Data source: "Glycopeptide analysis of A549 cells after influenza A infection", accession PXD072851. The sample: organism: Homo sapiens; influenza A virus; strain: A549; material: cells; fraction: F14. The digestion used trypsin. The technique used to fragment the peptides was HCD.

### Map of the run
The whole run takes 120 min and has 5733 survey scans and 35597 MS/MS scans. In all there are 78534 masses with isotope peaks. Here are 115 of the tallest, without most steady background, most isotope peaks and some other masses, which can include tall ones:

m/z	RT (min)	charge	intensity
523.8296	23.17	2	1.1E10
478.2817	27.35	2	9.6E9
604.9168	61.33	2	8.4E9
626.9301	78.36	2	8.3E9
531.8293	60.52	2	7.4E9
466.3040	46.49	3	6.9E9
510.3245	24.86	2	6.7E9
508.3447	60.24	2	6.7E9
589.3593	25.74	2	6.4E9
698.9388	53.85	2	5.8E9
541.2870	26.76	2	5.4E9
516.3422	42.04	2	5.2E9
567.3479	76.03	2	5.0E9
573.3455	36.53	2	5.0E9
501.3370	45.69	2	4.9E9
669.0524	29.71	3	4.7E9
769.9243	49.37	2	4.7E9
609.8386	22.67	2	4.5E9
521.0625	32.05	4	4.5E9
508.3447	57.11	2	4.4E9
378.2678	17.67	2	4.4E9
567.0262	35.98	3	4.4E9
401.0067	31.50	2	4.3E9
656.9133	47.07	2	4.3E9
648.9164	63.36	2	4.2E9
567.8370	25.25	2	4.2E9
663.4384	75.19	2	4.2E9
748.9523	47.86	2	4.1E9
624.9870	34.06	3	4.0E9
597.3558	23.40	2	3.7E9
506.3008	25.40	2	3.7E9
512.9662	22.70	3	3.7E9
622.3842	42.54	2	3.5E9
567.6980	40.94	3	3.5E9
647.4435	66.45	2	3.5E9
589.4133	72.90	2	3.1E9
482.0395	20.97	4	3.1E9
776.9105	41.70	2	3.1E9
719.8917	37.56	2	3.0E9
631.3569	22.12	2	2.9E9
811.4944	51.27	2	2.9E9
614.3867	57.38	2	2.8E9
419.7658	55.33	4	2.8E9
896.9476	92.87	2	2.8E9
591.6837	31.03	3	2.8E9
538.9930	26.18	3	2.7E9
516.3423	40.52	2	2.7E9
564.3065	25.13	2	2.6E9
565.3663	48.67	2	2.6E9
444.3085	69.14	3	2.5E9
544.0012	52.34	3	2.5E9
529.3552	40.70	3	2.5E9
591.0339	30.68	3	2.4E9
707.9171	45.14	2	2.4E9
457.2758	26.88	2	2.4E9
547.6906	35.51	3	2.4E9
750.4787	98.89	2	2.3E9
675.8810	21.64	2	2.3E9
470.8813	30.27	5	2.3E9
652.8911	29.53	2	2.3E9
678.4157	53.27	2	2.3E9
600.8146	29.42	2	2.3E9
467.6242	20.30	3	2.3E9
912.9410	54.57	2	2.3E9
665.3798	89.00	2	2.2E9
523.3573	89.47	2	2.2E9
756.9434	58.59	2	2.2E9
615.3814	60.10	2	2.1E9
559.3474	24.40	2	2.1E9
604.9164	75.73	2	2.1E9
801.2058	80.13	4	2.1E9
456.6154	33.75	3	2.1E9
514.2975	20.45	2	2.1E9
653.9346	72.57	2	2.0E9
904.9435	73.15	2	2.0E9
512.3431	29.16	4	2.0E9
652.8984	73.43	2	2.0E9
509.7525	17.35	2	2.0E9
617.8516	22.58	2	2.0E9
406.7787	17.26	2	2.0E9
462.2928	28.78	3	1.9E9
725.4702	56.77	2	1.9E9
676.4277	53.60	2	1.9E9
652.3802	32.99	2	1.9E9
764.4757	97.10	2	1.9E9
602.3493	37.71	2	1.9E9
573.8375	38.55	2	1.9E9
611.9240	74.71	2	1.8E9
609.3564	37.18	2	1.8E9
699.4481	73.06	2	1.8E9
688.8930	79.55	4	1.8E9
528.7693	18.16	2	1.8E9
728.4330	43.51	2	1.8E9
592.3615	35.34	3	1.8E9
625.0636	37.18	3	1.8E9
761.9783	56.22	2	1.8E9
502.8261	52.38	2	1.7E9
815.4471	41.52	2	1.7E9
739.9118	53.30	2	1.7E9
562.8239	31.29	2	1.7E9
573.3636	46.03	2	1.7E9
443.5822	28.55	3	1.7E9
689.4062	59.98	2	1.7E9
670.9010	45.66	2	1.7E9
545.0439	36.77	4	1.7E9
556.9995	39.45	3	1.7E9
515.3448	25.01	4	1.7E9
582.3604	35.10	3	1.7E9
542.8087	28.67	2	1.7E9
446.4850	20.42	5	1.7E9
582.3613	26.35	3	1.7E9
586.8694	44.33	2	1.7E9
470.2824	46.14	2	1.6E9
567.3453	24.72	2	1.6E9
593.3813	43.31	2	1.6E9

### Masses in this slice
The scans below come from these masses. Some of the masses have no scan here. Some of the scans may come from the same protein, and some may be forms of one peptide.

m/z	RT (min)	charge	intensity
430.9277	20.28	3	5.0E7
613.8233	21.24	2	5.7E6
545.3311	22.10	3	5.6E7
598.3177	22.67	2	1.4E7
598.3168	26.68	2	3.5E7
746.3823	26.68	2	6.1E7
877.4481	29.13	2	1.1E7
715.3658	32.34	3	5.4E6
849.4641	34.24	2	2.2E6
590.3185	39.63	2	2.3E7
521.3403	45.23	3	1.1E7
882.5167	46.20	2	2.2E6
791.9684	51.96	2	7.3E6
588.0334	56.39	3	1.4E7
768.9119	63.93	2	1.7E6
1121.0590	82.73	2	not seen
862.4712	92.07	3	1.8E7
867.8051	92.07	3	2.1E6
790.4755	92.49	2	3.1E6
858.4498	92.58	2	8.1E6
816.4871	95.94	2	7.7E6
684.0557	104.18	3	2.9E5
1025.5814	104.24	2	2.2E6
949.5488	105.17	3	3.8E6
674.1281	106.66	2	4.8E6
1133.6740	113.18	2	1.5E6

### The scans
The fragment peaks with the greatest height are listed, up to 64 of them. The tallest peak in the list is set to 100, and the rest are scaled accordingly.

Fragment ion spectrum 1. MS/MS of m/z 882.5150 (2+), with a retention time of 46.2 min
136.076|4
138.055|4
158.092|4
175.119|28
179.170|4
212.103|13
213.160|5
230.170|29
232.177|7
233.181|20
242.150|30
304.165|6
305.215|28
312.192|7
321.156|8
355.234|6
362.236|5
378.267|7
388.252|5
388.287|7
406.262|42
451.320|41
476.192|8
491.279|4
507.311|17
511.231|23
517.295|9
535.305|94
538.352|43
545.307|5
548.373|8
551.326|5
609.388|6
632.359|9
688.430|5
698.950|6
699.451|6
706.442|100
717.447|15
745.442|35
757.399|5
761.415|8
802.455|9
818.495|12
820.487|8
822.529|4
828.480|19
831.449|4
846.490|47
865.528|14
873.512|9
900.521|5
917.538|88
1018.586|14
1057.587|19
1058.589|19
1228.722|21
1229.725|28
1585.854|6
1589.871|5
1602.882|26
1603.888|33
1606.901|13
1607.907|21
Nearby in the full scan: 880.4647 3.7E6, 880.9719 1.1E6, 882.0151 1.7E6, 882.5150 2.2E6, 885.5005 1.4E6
Peak labels:
451.32  y1
538.35  y2
609.39  y3
706.44  y4
820.49  y5
917.54  y6
1018.59  y7
1228.72  y9
406.26  b1
535.31  b2
632.36  b3
745.44  b4
846.49  b5
1057.59  b7
688.43  y4-H2O
517.30  b2-H2O
828.48  b5-H2O
378.27  a1
507.31  a2
717.45  a4
818.50  a5
212.10  internal-PN
312.19  internal-PLT
305.22  tag ion
1058.59  b7 isotope
1229.73  y9 isotope
Call: (tmtpro)-TEPLTPNPASK(tmtpro) as its M+1 isotope
Probability: 99%

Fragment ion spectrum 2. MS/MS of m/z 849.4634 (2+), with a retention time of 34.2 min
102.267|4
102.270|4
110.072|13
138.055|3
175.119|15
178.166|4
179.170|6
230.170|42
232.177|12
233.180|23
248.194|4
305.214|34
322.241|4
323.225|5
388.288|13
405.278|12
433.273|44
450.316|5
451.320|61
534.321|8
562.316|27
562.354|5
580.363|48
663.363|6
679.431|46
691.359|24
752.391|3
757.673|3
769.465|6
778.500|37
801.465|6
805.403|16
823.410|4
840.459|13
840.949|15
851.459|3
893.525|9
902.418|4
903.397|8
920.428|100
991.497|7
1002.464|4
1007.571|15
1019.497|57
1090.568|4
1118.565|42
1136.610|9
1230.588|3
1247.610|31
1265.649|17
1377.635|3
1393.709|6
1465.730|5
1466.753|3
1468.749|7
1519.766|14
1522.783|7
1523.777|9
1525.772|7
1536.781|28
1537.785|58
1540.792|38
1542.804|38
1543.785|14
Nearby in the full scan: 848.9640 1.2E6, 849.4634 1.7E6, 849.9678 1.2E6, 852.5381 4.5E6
Peak labels:
451.32  y1
580.36  y2
679.43  y3
778.50  y4
893.53  y5
1007.57  y6
1136.61  y7
1265.65  y8
433.27  b1
562.32  b2
691.36  b3
805.40  b4
920.43  b5
1019.50  b6
1118.57  b7
1247.61  b8
562.35  y2-H2O
902.42  b5-H2O
903.40  b5-NH3
1002.46  b6-NH3
1230.59  b8-NH3
405.28  a1
534.32  a2
663.36  a3
991.50  a6
1090.57  a7
840.46  prec-H2O²⁺
840.95  prec-NH3²⁺
305.21  tag ion
Call: (tmtpro)-QEENDVVEK(tmtpro)
Probability: 99%

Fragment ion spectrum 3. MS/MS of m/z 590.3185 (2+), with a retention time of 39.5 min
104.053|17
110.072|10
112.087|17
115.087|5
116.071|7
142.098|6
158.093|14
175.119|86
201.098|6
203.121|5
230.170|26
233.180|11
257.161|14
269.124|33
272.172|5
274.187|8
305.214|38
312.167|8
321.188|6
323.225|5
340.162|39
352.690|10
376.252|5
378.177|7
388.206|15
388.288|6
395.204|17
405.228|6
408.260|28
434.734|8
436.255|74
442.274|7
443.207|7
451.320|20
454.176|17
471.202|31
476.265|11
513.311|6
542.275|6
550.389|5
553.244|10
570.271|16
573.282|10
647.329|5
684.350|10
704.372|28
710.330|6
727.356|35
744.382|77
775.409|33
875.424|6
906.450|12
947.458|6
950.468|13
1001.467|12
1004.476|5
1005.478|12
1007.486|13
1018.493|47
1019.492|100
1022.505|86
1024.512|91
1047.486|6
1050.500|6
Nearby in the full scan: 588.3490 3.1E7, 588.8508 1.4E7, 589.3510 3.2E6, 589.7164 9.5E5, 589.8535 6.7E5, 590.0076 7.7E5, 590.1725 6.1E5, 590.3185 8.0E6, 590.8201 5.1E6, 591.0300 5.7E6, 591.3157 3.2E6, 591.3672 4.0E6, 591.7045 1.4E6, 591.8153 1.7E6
Peak labels:
175.12  y1
274.19  y2
405.23  y3
476.27  y4
647.33  y6
744.38  y7
436.26  b1
704.37  b4
775.41  b5
906.45  b6
158.09  y1-NH3
257.16  y2-NH3
573.28  y5-NH3
727.36  y7-NH3
408.26  a1
269.12  internal-PGN
340.16  internal-PGNA
471.20  internal-PGNAM
570.27  internal-PGNAMV
104.05  imm(M)
112.09  imm(R-NH3)
305.21  tag ion
Call: (tmtpro)-MPGNAMVR
Probability: 99%

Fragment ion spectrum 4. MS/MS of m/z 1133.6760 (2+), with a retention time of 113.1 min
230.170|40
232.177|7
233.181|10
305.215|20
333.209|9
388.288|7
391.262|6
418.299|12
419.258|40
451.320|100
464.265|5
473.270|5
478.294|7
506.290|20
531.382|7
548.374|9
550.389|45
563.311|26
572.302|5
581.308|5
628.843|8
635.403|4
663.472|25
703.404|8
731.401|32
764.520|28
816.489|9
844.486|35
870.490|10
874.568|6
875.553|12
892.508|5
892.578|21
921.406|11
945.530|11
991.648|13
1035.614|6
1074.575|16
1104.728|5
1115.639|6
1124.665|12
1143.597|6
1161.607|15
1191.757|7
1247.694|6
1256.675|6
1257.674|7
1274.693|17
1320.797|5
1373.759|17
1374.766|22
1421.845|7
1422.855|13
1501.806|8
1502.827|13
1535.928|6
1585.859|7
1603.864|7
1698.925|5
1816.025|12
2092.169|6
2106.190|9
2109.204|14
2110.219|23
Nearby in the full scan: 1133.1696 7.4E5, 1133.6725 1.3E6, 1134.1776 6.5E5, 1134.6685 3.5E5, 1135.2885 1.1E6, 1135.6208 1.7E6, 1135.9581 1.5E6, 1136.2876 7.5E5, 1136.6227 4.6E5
Peak labels:
451.32  y1
550.39  y2
663.47  y3
764.52  y4
892.58  y5
991.65  y6
1104.73  y7
1191.76  y8
1320.80  y9
1421.85  y10
419.26  b1
506.29  b2
563.31  b3
731.40  b5
844.49  b6
945.53  b7
1074.58  b8
1161.61  b9
1274.69  b10
1373.76  b11
1501.81  b12
874.57  y5-H2O
875.55  y5-NH3
1143.60  b9-H2O
1256.68  b10-H2O
1257.67  b10-NH3
1698.93  b14-NH3
391.26  a1
478.29  a2
703.40  a5
816.49  a6
1124.67  prec-NH3²⁺
305.22  tag ion
1374.77  b11 isotope
1422.86  y10 isotope
Call: (tmtpro)-NSGPALTESLVQTLVK(tmtpro) as its M+1 isotope
Probability: 99%

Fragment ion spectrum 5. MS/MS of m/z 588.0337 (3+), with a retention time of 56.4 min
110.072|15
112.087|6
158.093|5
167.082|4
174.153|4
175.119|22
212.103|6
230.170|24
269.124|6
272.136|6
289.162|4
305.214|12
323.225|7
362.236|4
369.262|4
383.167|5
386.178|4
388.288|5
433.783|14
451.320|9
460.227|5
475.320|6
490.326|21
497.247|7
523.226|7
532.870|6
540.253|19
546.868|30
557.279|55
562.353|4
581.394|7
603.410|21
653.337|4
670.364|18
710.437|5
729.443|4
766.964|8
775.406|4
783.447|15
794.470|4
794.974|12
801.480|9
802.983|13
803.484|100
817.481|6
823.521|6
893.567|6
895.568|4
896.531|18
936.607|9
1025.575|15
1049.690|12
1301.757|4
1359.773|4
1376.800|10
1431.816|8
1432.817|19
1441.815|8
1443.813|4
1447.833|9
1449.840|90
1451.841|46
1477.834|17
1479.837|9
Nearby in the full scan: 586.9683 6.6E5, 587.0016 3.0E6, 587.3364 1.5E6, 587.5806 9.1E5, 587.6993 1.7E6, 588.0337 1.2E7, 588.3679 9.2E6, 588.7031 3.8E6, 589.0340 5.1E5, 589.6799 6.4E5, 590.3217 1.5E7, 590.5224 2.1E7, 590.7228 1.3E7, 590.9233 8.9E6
Peak labels:
175.12  y1
289.16  y2
460.23  y4
557.28  y5
670.36  y6
783.45  y7
896.53  y8
1025.58  y9
369.26  b1²⁺
433.78  b2²⁺
490.33  b3²⁺
546.87  b4²⁺
603.41  b5²⁺
158.09  y1-NH3
272.14  y2-NH3
386.18  y3-NH3
540.25  y5-NH3
653.34  y6-NH3
269.12  internal-PGN
383.17  internal-PGNN
112.09  imm(R-NH3)
305.21  tag ion
Call: (tmtpro)-K(tmtpro)ELLLPGNNR
Probability: 99%

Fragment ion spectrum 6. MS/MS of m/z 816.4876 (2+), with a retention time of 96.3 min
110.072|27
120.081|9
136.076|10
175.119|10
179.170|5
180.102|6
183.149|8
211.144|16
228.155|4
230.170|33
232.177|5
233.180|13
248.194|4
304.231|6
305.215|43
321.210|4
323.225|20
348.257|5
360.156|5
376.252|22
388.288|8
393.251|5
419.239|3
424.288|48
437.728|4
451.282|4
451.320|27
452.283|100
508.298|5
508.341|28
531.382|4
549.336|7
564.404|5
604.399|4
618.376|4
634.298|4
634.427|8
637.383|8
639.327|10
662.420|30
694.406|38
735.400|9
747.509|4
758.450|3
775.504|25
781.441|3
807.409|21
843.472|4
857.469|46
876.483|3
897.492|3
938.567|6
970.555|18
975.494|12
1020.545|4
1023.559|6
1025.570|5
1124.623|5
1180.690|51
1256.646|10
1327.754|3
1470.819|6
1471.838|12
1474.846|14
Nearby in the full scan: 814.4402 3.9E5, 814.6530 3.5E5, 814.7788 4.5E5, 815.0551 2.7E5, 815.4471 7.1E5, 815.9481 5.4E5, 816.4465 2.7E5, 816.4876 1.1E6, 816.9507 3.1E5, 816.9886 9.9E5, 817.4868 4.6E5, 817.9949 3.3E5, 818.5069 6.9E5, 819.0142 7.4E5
Peak labels:
451.32  y1
508.34  y2
637.38  y3
694.41  y4
857.47  y5
970.56  y6
1180.69  y8
452.28  b1
549.34  b2
662.42  b3
775.50  b4
938.57  b5
1124.62  b7
424.29  a1
634.43  a3
747.51  a4
183.15  internal-PL-CO
211.14  internal-PL
120.08  imm(F)
136.08  imm(Y)
305.22  tag ion
Call: (tmtpro)-FPLIYGEGK(tmtpro)
Probability: 99%

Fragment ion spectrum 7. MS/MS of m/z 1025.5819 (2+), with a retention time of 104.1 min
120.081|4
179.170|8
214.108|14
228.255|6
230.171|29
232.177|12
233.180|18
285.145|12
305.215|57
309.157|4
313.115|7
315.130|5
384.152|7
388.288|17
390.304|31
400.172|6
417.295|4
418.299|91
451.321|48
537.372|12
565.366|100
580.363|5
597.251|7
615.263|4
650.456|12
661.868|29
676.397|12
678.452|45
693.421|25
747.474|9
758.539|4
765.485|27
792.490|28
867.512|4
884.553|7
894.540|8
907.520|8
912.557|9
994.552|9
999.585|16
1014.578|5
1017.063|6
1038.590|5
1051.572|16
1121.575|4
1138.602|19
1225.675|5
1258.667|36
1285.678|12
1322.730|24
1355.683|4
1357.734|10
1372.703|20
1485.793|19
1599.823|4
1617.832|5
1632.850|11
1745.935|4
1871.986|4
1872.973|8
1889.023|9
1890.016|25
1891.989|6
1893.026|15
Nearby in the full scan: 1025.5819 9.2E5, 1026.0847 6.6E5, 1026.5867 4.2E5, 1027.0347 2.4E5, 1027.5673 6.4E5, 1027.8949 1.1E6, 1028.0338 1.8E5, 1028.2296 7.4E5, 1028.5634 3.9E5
Peak labels:
451.32  y1
693.42  y3
792.49  y4
907.52  y5
994.55  y6
1051.57  y7
1138.60  y8
1285.68  y9
1372.70  y10
1632.85  y12
418.30  b1
565.37  b2
678.45  b3
765.49  b4
912.56  b5
999.59  b6
1258.67  b9
1357.73  b10
1485.79  b11
1599.82  b12
676.40  y3-NH3
1121.58  y8-NH3
1355.68  y10-NH3
747.47  b4-H2O
894.54  b5-H2O
1038.59  b7-H2O
390.30  a1
537.37  a2
650.46  a3
884.55  a5
1017.06  prec-NH3²⁺
120.08  imm(F)
305.22  tag ion
Call: (tmtpro)-LFLSFSGSDVQNK(tmtpro)
Probability: 99%

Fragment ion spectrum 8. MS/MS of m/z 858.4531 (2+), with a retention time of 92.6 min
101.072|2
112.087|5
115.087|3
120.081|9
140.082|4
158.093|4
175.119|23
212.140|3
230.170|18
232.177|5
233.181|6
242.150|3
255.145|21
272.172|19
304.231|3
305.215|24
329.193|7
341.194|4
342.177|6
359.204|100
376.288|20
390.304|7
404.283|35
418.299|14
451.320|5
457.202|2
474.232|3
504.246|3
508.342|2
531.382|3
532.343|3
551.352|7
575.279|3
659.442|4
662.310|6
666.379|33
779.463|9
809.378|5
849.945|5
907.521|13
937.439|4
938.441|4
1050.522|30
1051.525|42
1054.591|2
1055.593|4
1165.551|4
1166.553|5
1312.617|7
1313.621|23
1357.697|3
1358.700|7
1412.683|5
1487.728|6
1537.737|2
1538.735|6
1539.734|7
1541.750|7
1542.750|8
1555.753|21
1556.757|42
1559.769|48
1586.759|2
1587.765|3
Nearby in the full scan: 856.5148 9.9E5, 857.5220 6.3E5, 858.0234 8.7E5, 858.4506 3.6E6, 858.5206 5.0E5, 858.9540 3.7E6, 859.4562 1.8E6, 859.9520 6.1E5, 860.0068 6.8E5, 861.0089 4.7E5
Peak labels:
175.12  y1
272.17  y2
359.20  y3
474.23  y4
575.28  y5
662.31  y6
809.38  y7
937.44  y8
1050.52  y9
1165.55  y10
1312.62  y11
404.28  b1
551.35  b2
666.38  b3
779.46  b4
907.52  b5
1054.59  b6
1357.70  b9
158.09  y1-NH3
255.15  y2-NH3
341.19  y3-H2O
342.18  y3-NH3
457.20  y4-NH3
376.29  a1
849.95  prec-NH3²⁺
242.15  internal-LQ
504.25  internal-FDLQ
101.07  imm(Q)
112.09  imm(R-NH3)
120.08  imm(F)
305.22  tag ion
938.44  y8 isotope
1166.55  y10 isotope
Call: (tmtpro)-VFDLQFSTDSPR
Probability: 99%

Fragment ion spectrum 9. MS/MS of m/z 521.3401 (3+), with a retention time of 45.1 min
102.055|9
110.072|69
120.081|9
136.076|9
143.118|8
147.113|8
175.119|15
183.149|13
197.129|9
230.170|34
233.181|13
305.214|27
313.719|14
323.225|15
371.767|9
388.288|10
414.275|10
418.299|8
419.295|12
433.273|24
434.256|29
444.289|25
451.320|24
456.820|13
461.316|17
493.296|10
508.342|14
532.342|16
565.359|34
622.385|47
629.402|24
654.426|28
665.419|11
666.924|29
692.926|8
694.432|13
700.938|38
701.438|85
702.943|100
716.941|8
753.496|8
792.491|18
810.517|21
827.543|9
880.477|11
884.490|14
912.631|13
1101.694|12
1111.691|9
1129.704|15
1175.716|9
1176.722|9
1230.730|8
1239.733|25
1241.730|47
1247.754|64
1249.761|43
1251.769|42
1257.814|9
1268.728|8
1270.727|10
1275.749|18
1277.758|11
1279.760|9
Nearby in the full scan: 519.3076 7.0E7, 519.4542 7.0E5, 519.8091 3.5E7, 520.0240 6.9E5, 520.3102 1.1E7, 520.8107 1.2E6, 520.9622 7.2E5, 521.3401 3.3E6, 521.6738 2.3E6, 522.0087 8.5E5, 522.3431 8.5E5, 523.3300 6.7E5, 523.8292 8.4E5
Peak labels:
451.32  y1
508.34  y2
565.36  y3
622.39  y4
792.49  y6
1101.69  y9
461.32  b1
827.54  b5
414.28  b5²⁺
1111.69  b9
654.43  b3-NH3
753.50  b4-NH3
810.52  b5-NH3
305.21  tag ion
Call: (tmtpro)-RPIVGLGGGK(tmtpro)
Probability: 99%

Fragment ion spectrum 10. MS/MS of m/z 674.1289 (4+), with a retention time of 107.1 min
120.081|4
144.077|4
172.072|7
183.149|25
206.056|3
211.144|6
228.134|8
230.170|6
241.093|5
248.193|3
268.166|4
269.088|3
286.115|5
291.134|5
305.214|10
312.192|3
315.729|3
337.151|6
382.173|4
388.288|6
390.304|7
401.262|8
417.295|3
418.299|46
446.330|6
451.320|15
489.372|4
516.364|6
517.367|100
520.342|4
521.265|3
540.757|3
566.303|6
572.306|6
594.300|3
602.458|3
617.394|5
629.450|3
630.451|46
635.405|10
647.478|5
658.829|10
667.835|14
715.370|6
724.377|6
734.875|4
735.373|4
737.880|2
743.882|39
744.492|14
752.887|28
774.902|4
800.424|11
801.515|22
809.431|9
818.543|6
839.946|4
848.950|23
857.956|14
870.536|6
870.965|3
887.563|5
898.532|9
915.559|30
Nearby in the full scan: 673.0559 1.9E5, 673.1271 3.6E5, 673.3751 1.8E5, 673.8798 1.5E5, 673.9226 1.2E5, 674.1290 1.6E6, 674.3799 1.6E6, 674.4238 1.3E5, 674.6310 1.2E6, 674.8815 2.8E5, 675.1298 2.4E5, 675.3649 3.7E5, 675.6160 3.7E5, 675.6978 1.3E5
Peak labels: nothing assigned
Call: none found

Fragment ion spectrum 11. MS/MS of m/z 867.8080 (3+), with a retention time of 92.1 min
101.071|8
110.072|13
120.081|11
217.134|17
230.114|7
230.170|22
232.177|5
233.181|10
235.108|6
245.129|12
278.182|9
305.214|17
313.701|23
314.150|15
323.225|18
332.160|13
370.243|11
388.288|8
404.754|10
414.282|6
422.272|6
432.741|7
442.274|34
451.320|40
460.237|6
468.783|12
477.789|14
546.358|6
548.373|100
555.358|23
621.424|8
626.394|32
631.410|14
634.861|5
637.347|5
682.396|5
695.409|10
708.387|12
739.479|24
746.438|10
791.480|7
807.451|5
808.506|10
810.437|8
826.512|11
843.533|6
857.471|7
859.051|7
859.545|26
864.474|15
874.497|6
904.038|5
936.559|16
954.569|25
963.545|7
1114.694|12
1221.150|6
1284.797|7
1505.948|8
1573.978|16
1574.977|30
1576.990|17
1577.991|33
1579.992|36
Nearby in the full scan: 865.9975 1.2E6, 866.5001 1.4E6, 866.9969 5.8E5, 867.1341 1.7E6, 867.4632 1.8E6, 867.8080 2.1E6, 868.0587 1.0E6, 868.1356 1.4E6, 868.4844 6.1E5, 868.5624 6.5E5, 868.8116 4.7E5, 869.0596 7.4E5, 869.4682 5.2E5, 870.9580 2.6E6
Peak labels:
451.32  y1
548.37  y2
695.41  y3
810.44  y4
442.27  b1
555.36  b2
278.18  b2²⁺
626.39  b3
313.70  b3²⁺
739.48  b4
370.24  b4²⁺
826.51  b5
954.57  b6
477.79  b6²⁺
631.41  y3-CH4SO
746.44  y4-CH4SO
874.50  y5-CH4SO
808.51  b5-H2O
404.75  b5-H2O²⁺
936.56  b6-H2O
468.78  b6-H2O²⁺
708.39  b10-NH3²⁺
414.28  a1
217.13  internal-PF-CO
230.11  internal-TQ
235.11  internal-FS
245.13  internal-PF
314.15  internal-PFS-H2O
332.16  internal-PFS
101.07  imm(Q)
110.07  imm(H)
120.08  imm(F)
305.21  tag ion
Call: (tmtpro)-HLALSQPFSFTQQDM(ox)PK(tmtpro) as its M+2 isotope
Probability: 90%

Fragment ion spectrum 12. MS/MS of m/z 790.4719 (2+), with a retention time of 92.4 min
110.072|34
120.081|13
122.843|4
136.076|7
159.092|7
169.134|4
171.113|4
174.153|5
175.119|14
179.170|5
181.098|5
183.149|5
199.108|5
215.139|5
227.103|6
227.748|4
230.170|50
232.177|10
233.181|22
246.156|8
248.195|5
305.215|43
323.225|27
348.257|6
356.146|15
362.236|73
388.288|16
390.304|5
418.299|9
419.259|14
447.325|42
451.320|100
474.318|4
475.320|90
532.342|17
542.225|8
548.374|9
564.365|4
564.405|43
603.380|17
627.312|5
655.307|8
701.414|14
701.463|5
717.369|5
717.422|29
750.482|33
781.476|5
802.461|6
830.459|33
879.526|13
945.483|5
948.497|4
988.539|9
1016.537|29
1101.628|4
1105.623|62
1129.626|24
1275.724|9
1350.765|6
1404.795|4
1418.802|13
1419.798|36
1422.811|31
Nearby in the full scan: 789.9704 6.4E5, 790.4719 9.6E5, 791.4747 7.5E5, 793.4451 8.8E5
Peak labels:
451.32  y1
564.41  y2
750.48  y3
879.53  y4
1105.62  y6
362.24  b1
475.32  b2
701.41  b4
830.46  b5
1016.54  b6
1129.63  b7
447.33  a2
802.46  a5
988.54  a6
1101.63  a7
199.11  internal-PE-CO
227.10  internal-PE
356.15  internal-PEE
542.23  internal-PEEW
655.31  internal-PEEWL
159.09  imm(W)
305.22  tag ion
Call: (tmtpro)-GLPEEWLK(tmtpro)
Probability: 99%

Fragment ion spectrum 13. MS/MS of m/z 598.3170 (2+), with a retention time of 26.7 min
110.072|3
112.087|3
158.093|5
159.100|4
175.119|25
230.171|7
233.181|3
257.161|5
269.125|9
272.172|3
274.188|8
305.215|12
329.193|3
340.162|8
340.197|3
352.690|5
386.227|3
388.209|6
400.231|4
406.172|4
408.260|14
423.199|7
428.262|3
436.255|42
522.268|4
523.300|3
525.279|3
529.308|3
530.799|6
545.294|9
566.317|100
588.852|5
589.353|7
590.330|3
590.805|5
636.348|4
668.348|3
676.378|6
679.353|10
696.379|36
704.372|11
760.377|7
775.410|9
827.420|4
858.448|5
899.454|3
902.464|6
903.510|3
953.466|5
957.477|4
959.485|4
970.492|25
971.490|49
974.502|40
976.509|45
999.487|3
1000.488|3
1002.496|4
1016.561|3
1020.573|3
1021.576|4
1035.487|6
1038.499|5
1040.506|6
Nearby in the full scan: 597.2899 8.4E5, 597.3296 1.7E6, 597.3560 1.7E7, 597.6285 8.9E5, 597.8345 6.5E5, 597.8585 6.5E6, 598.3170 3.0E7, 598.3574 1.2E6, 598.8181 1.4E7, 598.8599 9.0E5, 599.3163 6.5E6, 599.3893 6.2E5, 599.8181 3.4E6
Relative to scan 3, the neutral mass is about 16.00 Da heavier. The peaks in common include scan 3's b1, b4, b5, y1 and y2. Shifted by that mass: scan 3's y7 to 760.38.
Peak labels:
175.12  y1
274.19  y2
760.38  y7
436.26  b1
590.33  b3
704.37  b4
775.41  b5
158.09  y1-NH3
257.16  y2-NH3
428.26  y4-CH4SO
696.38  y7-CH4SO
858.45  b6-CH4SO
408.26  a1
676.38  a4
566.32  prec-CH4SO²⁺
112.09  imm(R-NH3)
305.22  tag ion
Call: (tmtpro)-MPGNAM(ox)VR
Probability: 99%

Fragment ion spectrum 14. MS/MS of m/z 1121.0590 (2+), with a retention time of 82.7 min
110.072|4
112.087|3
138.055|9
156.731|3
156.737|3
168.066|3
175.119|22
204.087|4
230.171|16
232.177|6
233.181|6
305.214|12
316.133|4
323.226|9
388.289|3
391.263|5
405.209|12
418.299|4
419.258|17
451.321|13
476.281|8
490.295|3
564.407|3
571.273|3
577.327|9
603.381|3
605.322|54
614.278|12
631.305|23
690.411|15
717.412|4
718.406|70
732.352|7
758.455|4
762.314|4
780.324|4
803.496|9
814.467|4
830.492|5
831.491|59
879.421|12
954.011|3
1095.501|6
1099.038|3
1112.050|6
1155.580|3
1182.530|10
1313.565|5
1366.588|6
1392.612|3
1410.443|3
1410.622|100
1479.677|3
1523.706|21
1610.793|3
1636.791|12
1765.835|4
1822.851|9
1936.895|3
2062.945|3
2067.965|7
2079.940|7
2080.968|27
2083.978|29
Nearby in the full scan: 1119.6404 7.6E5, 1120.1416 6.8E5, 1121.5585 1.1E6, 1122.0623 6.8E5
Peak labels:
175.12  y1
405.21  y3
631.31  y5
732.35  y6
879.42  y7
1095.50  y9
1182.53  y10
1313.57  y11
1410.62  y12
1523.71  y13
1636.79  y14
1765.84  y15
1822.85  y16
419.26  b1
476.28  b2
605.32  b3
718.41  b4
831.49  b5
614.28  y5-NH3
1392.61  y12-H2O
814.47  b5-NH3
391.26  a1
577.33  a3
690.41  a4
803.50  a5
1112.05  prec-H2O²⁺
316.13  internal-PMS
112.09  imm(R-NH3)
305.21  tag ion
Call: (tmtpro)-NGEIIPMSSEFTPETER
Probability: 99%

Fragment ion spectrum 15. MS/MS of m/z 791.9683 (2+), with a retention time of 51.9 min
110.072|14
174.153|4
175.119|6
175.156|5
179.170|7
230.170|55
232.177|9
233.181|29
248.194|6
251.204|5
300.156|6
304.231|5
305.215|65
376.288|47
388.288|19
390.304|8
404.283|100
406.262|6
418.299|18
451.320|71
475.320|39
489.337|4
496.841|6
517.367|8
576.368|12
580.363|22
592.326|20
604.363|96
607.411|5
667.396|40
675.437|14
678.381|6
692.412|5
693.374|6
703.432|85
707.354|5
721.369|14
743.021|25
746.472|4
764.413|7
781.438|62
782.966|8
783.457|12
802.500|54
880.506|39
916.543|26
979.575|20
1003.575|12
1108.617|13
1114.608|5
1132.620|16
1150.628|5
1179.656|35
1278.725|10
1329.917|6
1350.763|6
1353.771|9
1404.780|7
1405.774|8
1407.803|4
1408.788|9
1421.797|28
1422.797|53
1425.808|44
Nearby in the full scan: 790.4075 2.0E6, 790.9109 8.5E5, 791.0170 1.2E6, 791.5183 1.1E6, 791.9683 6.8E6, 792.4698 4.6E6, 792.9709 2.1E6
Peak labels:
451.32  y1
580.36  y2
667.40  y3
781.44  y4
880.51  y5
979.58  y6
1108.62  y7
1179.66  y8
404.28  b1
475.32  b2
604.36  b3
703.43  b4
802.50  b5
916.54  b6
1003.58  b7
1132.62  b8
764.41  y4-NH3
1114.61  b8-H2O
376.29  a1
576.37  a3
675.44  a4
782.97  prec-H2O²⁺
783.46  prec-NH3²⁺
300.16  internal-AEV
305.22  tag ion
Call: (tmtpro)-VAEVVNSEK(tmtpro)
Probability: 99%

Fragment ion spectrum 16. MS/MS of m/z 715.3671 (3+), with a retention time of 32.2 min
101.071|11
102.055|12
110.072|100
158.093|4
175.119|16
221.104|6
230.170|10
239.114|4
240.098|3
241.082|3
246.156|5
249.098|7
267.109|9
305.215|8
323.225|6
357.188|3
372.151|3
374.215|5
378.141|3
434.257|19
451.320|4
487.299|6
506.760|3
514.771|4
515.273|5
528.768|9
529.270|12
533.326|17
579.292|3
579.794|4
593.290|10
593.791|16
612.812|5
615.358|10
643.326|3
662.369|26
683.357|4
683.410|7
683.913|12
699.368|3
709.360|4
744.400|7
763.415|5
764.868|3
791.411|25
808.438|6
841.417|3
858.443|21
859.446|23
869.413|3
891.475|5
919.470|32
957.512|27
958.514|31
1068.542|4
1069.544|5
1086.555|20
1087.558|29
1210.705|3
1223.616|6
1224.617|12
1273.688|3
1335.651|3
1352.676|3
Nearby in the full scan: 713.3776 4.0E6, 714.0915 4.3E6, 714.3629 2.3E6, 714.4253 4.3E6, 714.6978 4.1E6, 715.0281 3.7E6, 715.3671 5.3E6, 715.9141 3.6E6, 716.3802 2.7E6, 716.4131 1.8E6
Peak labels:
175.12  y1
246.16  y2
374.22  y3
487.30  y4
615.36  y5
744.40  y6
858.44  y7
957.51  y8
1086.56  y9
1223.62  y10
434.26  b1
533.33  b2
662.37  b3
791.41  b4
919.47  b5
528.77  b6²⁺
593.29  b7²⁺
158.09  y1-NH3
357.19  y3-NH3
841.42  y7-NH3
1068.54  y9-H2O
763.42  a4
891.48  a5
239.11  internal-HE-CO
249.10  internal-HE-H2O
267.11  internal-HE
372.15  internal-NEQ
101.07  imm(Q)
102.06  imm(E)
110.07  imm(H)
305.22  tag ion
529.27  b6²⁺ isotope
593.79  b7²⁺ isotope
859.45  y7 isotope
958.51  y8 isotope
1069.54  y9-H2O isotope
1087.56  y9 isotope
1224.62  y10 isotope
Call: (tmtpro)-EVEEQHEVNEQLQAR as its M+2 isotope
Probability: 99%

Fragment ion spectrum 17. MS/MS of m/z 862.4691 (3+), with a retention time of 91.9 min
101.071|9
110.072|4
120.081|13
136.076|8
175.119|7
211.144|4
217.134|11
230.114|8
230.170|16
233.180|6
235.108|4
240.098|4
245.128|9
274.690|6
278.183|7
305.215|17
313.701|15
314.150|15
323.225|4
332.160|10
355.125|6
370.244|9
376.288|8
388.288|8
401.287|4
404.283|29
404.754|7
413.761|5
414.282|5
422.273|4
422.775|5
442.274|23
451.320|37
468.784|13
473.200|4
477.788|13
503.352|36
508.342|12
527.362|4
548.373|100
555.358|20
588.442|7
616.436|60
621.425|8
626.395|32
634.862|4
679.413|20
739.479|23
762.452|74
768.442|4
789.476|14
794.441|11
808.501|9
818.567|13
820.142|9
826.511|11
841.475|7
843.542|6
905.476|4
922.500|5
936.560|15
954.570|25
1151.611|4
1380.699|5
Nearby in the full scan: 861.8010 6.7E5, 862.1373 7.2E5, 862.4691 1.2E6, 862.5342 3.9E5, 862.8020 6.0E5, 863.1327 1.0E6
Peak labels:
451.32  y1
548.37  y2
274.69  y2²⁺
679.41  y3
794.44  y4
922.50  y5
1151.61  y7
442.27  b1
555.36  b2
278.18  b2²⁺
626.40  b3
313.70  b3²⁺
739.48  b4
370.24  b4²⁺
826.51  b5
413.76  b5²⁺
954.57  b6
477.79  b6²⁺
905.48  y5-NH3
808.50  b5-H2O
404.75  b5-H2O²⁺
936.56  b6-H2O
468.78  b6-H2O²⁺
414.28  a1
527.36  a2
217.13  internal-PF-CO
230.11  internal-TQ
235.11  internal-FS
245.13  internal-PF
314.15  internal-PFS-H2O
332.16  internal-PFS
473.20  internal-TQQD
101.07  imm(Q)
110.07  imm(H)
120.08  imm(F)
305.22  tag ion
Call: (tmtpro)-HLALSQPFSFTQQDMPK(tmtpro) as its M+2 isotope
Probability: 99%

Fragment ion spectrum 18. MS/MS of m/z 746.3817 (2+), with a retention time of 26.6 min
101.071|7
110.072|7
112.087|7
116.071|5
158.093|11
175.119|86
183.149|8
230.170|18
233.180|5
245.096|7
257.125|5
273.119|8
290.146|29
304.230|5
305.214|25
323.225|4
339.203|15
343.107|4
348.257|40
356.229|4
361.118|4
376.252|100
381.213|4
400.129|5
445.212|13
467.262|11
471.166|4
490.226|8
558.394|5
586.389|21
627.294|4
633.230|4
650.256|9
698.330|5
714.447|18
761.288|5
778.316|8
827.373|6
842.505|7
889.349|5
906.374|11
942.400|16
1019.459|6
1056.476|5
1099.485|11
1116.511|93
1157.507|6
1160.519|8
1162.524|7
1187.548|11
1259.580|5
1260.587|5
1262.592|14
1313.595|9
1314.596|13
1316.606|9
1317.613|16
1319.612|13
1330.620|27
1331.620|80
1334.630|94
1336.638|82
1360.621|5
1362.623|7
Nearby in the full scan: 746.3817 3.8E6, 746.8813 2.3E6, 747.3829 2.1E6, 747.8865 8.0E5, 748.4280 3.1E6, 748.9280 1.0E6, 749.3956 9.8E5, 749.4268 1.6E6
Peak labels:
175.12  y1
290.15  y2
490.23  y4
650.26  y5
778.32  y6
906.37  y7
1019.46  y8
1116.51  y9
376.25  b1
586.39  b3
714.45  b4
842.51  b5
158.09  y1-NH3
273.12  y2-NH3
633.23  y5-NH3
761.29  y6-NH3
889.35  y7-NH3
1099.49  y9-NH3
348.26  a1
558.39  a3
257.13  internal-QQ
339.20  internal-PLQ
343.11  internal-C(cam)AE-H2O
361.12  internal-C(cam)AE
467.26  internal-PLQQ
627.29  internal-PLQQC(cam)
698.33  internal-PLQQC(cam)A
101.07  imm(Q)
112.09  imm(R-NH3)
305.21  tag ion
Call: (tmtpro)-APLQQC(cam)AEDR
Probability: 99%

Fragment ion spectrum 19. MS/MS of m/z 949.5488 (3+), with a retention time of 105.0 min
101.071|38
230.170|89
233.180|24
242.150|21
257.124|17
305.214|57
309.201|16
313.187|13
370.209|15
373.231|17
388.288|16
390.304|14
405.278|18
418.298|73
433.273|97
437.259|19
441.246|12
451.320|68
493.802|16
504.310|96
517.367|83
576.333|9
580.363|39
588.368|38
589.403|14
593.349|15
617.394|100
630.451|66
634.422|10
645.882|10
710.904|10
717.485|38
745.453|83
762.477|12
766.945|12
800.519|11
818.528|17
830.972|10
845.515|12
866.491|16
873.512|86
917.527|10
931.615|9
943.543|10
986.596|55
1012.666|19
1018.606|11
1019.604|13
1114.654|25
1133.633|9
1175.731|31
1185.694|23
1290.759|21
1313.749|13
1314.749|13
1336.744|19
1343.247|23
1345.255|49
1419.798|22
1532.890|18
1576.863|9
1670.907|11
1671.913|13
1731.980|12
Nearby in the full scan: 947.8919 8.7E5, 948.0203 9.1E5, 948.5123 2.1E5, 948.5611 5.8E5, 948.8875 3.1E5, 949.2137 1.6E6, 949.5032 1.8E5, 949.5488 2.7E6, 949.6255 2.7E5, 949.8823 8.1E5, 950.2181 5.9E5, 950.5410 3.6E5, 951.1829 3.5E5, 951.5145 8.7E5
Peak labels:
451.32  y1
580.36  y2
1012.67  y3
1175.73  y4
588.37  y4²⁺
1290.76  y5
645.88  y5²⁺
1419.80  y6
1532.89  y7
766.95  y7²⁺
830.97  y8²⁺
1731.98  y9
866.49  y9²⁺
433.27  b1
504.31  b2
617.39  b3
745.45  b4
873.51  b5
986.60  b6
1114.65  b7
1185.69  b8
1313.75  b9
1670.91  b12
1133.63  b14²⁺
405.28  a1
589.40  a3
845.52  a5
943.54  prec-NH3³⁺
242.15  internal-LQ
257.12  internal-QQ
313.19  internal-ALQ
370.21  internal-LQQ
441.25  internal-ALQQ
101.07  imm(Q)
305.21  tag ion
1314.75  b9 isotope
1671.91  b12 isotope
Call: (tmtpro)-QALQQLQAQLEDYK(tmtpro)EK(tmtpro) as its M+1 isotope
Probability: 99%

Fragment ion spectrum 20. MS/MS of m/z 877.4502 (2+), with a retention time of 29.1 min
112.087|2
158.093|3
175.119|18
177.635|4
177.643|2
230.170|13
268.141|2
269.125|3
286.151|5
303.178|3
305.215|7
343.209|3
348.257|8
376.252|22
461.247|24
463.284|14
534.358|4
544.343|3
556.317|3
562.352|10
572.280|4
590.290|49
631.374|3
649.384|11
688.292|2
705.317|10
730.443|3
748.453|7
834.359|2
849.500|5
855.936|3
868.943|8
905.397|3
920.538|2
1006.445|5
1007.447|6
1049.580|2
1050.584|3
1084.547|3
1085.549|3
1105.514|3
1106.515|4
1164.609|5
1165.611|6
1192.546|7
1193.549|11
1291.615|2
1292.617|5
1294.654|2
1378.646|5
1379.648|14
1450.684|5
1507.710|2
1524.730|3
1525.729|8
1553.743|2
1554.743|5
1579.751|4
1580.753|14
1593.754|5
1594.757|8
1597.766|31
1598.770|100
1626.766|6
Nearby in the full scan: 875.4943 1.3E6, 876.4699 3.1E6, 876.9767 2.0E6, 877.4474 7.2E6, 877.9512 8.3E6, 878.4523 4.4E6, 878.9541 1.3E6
Peak labels:
175.12  y1
303.18  y2
461.25  y4
590.29  y5
705.32  y6
834.36  y7
905.40  y8
1006.45  y9
1105.51  y10
1192.55  y11
1291.62  y12
1378.65  y13
376.25  b1
463.28  b2
562.35  b3
649.38  b4
748.45  b5
849.50  b6
920.54  b7
1049.58  b8
1164.61  b9
158.09  y1-NH3
286.15  y2-NH3
572.28  y5-H2O
688.29  y6-NH3
544.34  b3-H2O
631.37  b4-H2O
730.44  b5-H2O
348.26  a1
534.36  a3
868.94  prec-NH3²⁺
112.09  imm(R-NH3)
305.22  tag ion
1007.45  y9 isotope
1050.58  b8 isotope
1106.52  y10 isotope
1165.61  b9 isotope
Call: (tmtpro)-ASVSVTAEDEGTQR
Probability: 99%

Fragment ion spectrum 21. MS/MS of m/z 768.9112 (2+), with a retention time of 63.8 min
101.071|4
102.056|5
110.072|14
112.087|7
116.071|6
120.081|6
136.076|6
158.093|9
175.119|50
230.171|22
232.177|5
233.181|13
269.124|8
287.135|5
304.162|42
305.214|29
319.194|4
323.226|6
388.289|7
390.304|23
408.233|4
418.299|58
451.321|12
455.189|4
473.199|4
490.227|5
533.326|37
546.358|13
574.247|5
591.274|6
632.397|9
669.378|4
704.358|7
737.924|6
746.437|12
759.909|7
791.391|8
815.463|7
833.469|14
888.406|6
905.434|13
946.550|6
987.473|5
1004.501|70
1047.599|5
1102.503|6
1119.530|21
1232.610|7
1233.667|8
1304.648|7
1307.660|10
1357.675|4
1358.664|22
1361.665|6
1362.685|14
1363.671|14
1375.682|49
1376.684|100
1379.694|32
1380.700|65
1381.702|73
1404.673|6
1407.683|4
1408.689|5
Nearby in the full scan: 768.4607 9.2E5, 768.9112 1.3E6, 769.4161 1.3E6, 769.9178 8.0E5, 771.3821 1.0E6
Peak labels:
175.12  y1
304.16  y2
490.23  y4
591.27  y5
704.36  y6
791.39  y7
905.43  y8
1004.50  y9
1119.53  y10
418.30  b1
533.33  b2
632.40  b3
746.44  b4
833.47  b5
946.55  b6
1047.60  b7
1233.67  b9
158.09  y1-NH3
287.14  y2-NH3
473.20  y4-NH3
574.25  y5-NH3
888.41  y8-NH3
987.47  y9-NH3
1102.50  y10-NH3
815.46  b5-H2O
390.30  a1
759.91  prec-H2O²⁺
102.06  imm(E)
112.09  imm(R-NH3)
305.21  tag ion
Call: (tmtpro)-LDVNSLTGEER
Probability: 99%

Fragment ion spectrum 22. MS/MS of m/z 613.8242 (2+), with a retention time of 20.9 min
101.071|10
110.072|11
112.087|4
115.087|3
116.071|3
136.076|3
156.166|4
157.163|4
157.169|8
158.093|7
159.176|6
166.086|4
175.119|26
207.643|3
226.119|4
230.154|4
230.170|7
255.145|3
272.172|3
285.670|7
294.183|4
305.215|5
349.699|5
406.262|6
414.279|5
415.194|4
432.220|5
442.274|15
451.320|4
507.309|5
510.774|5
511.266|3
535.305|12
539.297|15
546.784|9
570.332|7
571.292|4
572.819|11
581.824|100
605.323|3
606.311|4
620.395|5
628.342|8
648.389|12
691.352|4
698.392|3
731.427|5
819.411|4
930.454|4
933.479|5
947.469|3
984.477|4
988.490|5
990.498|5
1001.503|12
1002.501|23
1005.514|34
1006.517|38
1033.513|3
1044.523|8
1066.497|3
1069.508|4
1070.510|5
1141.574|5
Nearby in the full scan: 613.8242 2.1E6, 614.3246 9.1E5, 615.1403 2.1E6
Peak labels:
175.12  y1
432.22  y3
406.26  b1
535.31  b2
648.39  b3
158.09  y1-NH3
415.19  y3-NH3
628.34  y5-CH4SO
731.43  b4-CH4SO
507.31  a2
620.40  a3
581.82  prec-CH4SO²⁺
101.07  imm(Q)
112.09  imm(R-NH3)
305.22  tag ion
Call: (tmtpro)-TELM(ox)QER
Probability: 90%

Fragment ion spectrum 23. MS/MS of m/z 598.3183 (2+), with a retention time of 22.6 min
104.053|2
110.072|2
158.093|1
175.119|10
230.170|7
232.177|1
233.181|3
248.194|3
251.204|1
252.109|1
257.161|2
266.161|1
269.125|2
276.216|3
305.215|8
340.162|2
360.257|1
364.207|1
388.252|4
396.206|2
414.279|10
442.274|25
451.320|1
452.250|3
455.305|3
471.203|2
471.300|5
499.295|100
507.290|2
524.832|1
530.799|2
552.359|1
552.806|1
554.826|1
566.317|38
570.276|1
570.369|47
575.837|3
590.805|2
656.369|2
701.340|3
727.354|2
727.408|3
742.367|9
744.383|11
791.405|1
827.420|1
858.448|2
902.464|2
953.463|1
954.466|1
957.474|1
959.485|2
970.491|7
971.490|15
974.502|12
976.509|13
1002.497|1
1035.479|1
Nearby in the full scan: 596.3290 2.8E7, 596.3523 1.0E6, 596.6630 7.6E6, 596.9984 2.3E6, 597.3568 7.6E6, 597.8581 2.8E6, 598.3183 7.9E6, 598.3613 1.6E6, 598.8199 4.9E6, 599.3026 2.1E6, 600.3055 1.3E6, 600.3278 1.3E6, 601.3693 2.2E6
Compared with scan 3, the neutral mass is about 16.00 Da heavier. Recurring here: scan 3's y1 and y7. Shifted by that mass: that scan's b1 to 452.25, b5 to 791.41.
Peak labels:
175.12  y1
744.38  y7
452.25  b1
791.41  b5
158.09  y1-NH3
257.16  y2-NH3
727.35  y7-NH3
656.37  b4-CH4SO
727.41  b5-CH4SO
858.45  b6-CH4SO
566.32  prec-CH4SO²⁺
104.05  imm(M)
305.22  tag ion
Call: (tmtpro)-M(ox)PGNAMVR
Probability: 90%

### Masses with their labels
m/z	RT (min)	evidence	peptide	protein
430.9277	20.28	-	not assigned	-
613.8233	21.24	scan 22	(tmtpro)-TELM(ox)QER	CGN
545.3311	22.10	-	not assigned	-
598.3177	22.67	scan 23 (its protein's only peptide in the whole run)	(tmtpro)-M(ox)PGNAMVR	SENP3 (rests on one peptide)
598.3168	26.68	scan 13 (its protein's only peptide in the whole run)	(tmtpro)-MPGNAM(ox)VR	SENP3 (rests on one peptide)
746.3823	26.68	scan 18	(tmtpro)-APLQQC(cam)AEDR	NCAPH
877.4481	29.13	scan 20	(tmtpro)-ASVSVTAEDEGTQR	ICAM1
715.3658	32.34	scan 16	(tmtpro)-EVEEQHEVNEQLQAR as its M+2 isotope	CGN
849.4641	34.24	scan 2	(tmtpro)-QEENDVVEK(tmtpro)	SNX8
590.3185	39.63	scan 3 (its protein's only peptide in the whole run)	(tmtpro)-MPGNAMVR	SENP3 (rests on one peptide)
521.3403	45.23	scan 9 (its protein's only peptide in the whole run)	(tmtpro)-RPIVGLGGGK(tmtpro)	FHL3 (rests on one peptide)
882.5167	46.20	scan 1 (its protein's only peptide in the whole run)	(tmtpro)-TEPLTPNPASK(tmtpro) as its M+1 isotope	CHD9 (rests on one peptide)
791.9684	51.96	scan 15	(tmtpro)-VAEVVNSEK(tmtpro)	DOCK10
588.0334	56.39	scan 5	(tmtpro)-K(tmtpro)ELLLPGNNR	ICAM1
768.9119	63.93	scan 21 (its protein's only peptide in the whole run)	(tmtpro)-LDVNSLTGEER	CHD9 (rests on one peptide)
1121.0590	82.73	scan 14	(tmtpro)-NGEIIPMSSEFTPETER	PPM1H
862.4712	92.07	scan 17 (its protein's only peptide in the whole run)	(tmtpro)-HLALSQPFSFTQQDMPK(tmtpro) as its M+2 isotope	SENP3 (rests on one peptide)
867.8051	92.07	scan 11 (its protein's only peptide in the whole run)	(tmtpro)-HLALSQPFSFTQQDM(ox)PK(tmtpro) as its M+2 isotope	SENP3 (rests on one peptide)
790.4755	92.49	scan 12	(tmtpro)-GLPEEWLK(tmtpro)	DOCK10
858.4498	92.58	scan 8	(tmtpro)-VFDLQFSTDSPR	NCAPH
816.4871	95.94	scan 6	(tmtpro)-FPLIYGEGK(tmtpro)	PPM1H
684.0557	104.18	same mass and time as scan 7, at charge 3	(tmtpro)-LFLSFSGSDVQNK(tmtpro)	SNX8
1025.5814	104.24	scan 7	(tmtpro)-LFLSFSGSDVQNK(tmtpro)	SNX8
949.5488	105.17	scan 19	(tmtpro)-QALQQLQAQLEDYK(tmtpro)EK(tmtpro) as its M+1 isotope	CGN
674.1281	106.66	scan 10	not assigned	-
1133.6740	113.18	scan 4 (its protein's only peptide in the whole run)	(tmtpro)-NSGPALTESLVQTLVK(tmtpro) as its M+1 isotope	CDK12 (rests on one peptide)

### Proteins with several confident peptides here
- Scans 1 and 21: 2 peptides of Chromodomain-helicase-DNA-binding protein 9 (CHD9, Q3L8U1). These scans cover residues 2109-2119 and 2550-2560 of its 2897 residues.
- Scans 2 and 7: 2 peptides of Sorting nexin-8 (SNX8, Q9Y5X2). These scans cover residues 173-185 and 308-316 of its 465 residues.
- Scans 3, 11, 13, 17 and 23: 2 peptides of Sentrin-specific protease 3 (SENP3, Q9H4L4). These scans cover residues 370-377 and 542-558 of its 574 residues.
- Scans 5 and 20: 2 peptides of Intercellular adhesion molecule 1 (ICAM1, P05362). These scans cover residues 67-76 and 274-287 of its 532 residues.
- Scans 6 and 14: 2 peptides of Protein phosphatase 1H (PPM1H, Q9ULR3). These scans cover residues 296-312 and 370-378 of its 514 residues.
- Scans 8 and 18: 2 peptides of Condensin complex subunit 2 (NCAPH, Q15003). These scans cover residues 72-83 and 304-313 of its 741 residues.
- Scans 12 and 15: 2 peptides of Dedicator of cytokinesis protein 10 (DOCK10, Q96BY6). These scans cover residues 482-489 and 1863-1871 of its 2186 residues.
- Scans 16, 19 and 22: 3 peptides of Cingulin (CGN, Q9P2M7). These scans cover residues 867-882, 1004-1010 and 1134-1148 of its 1203 residues.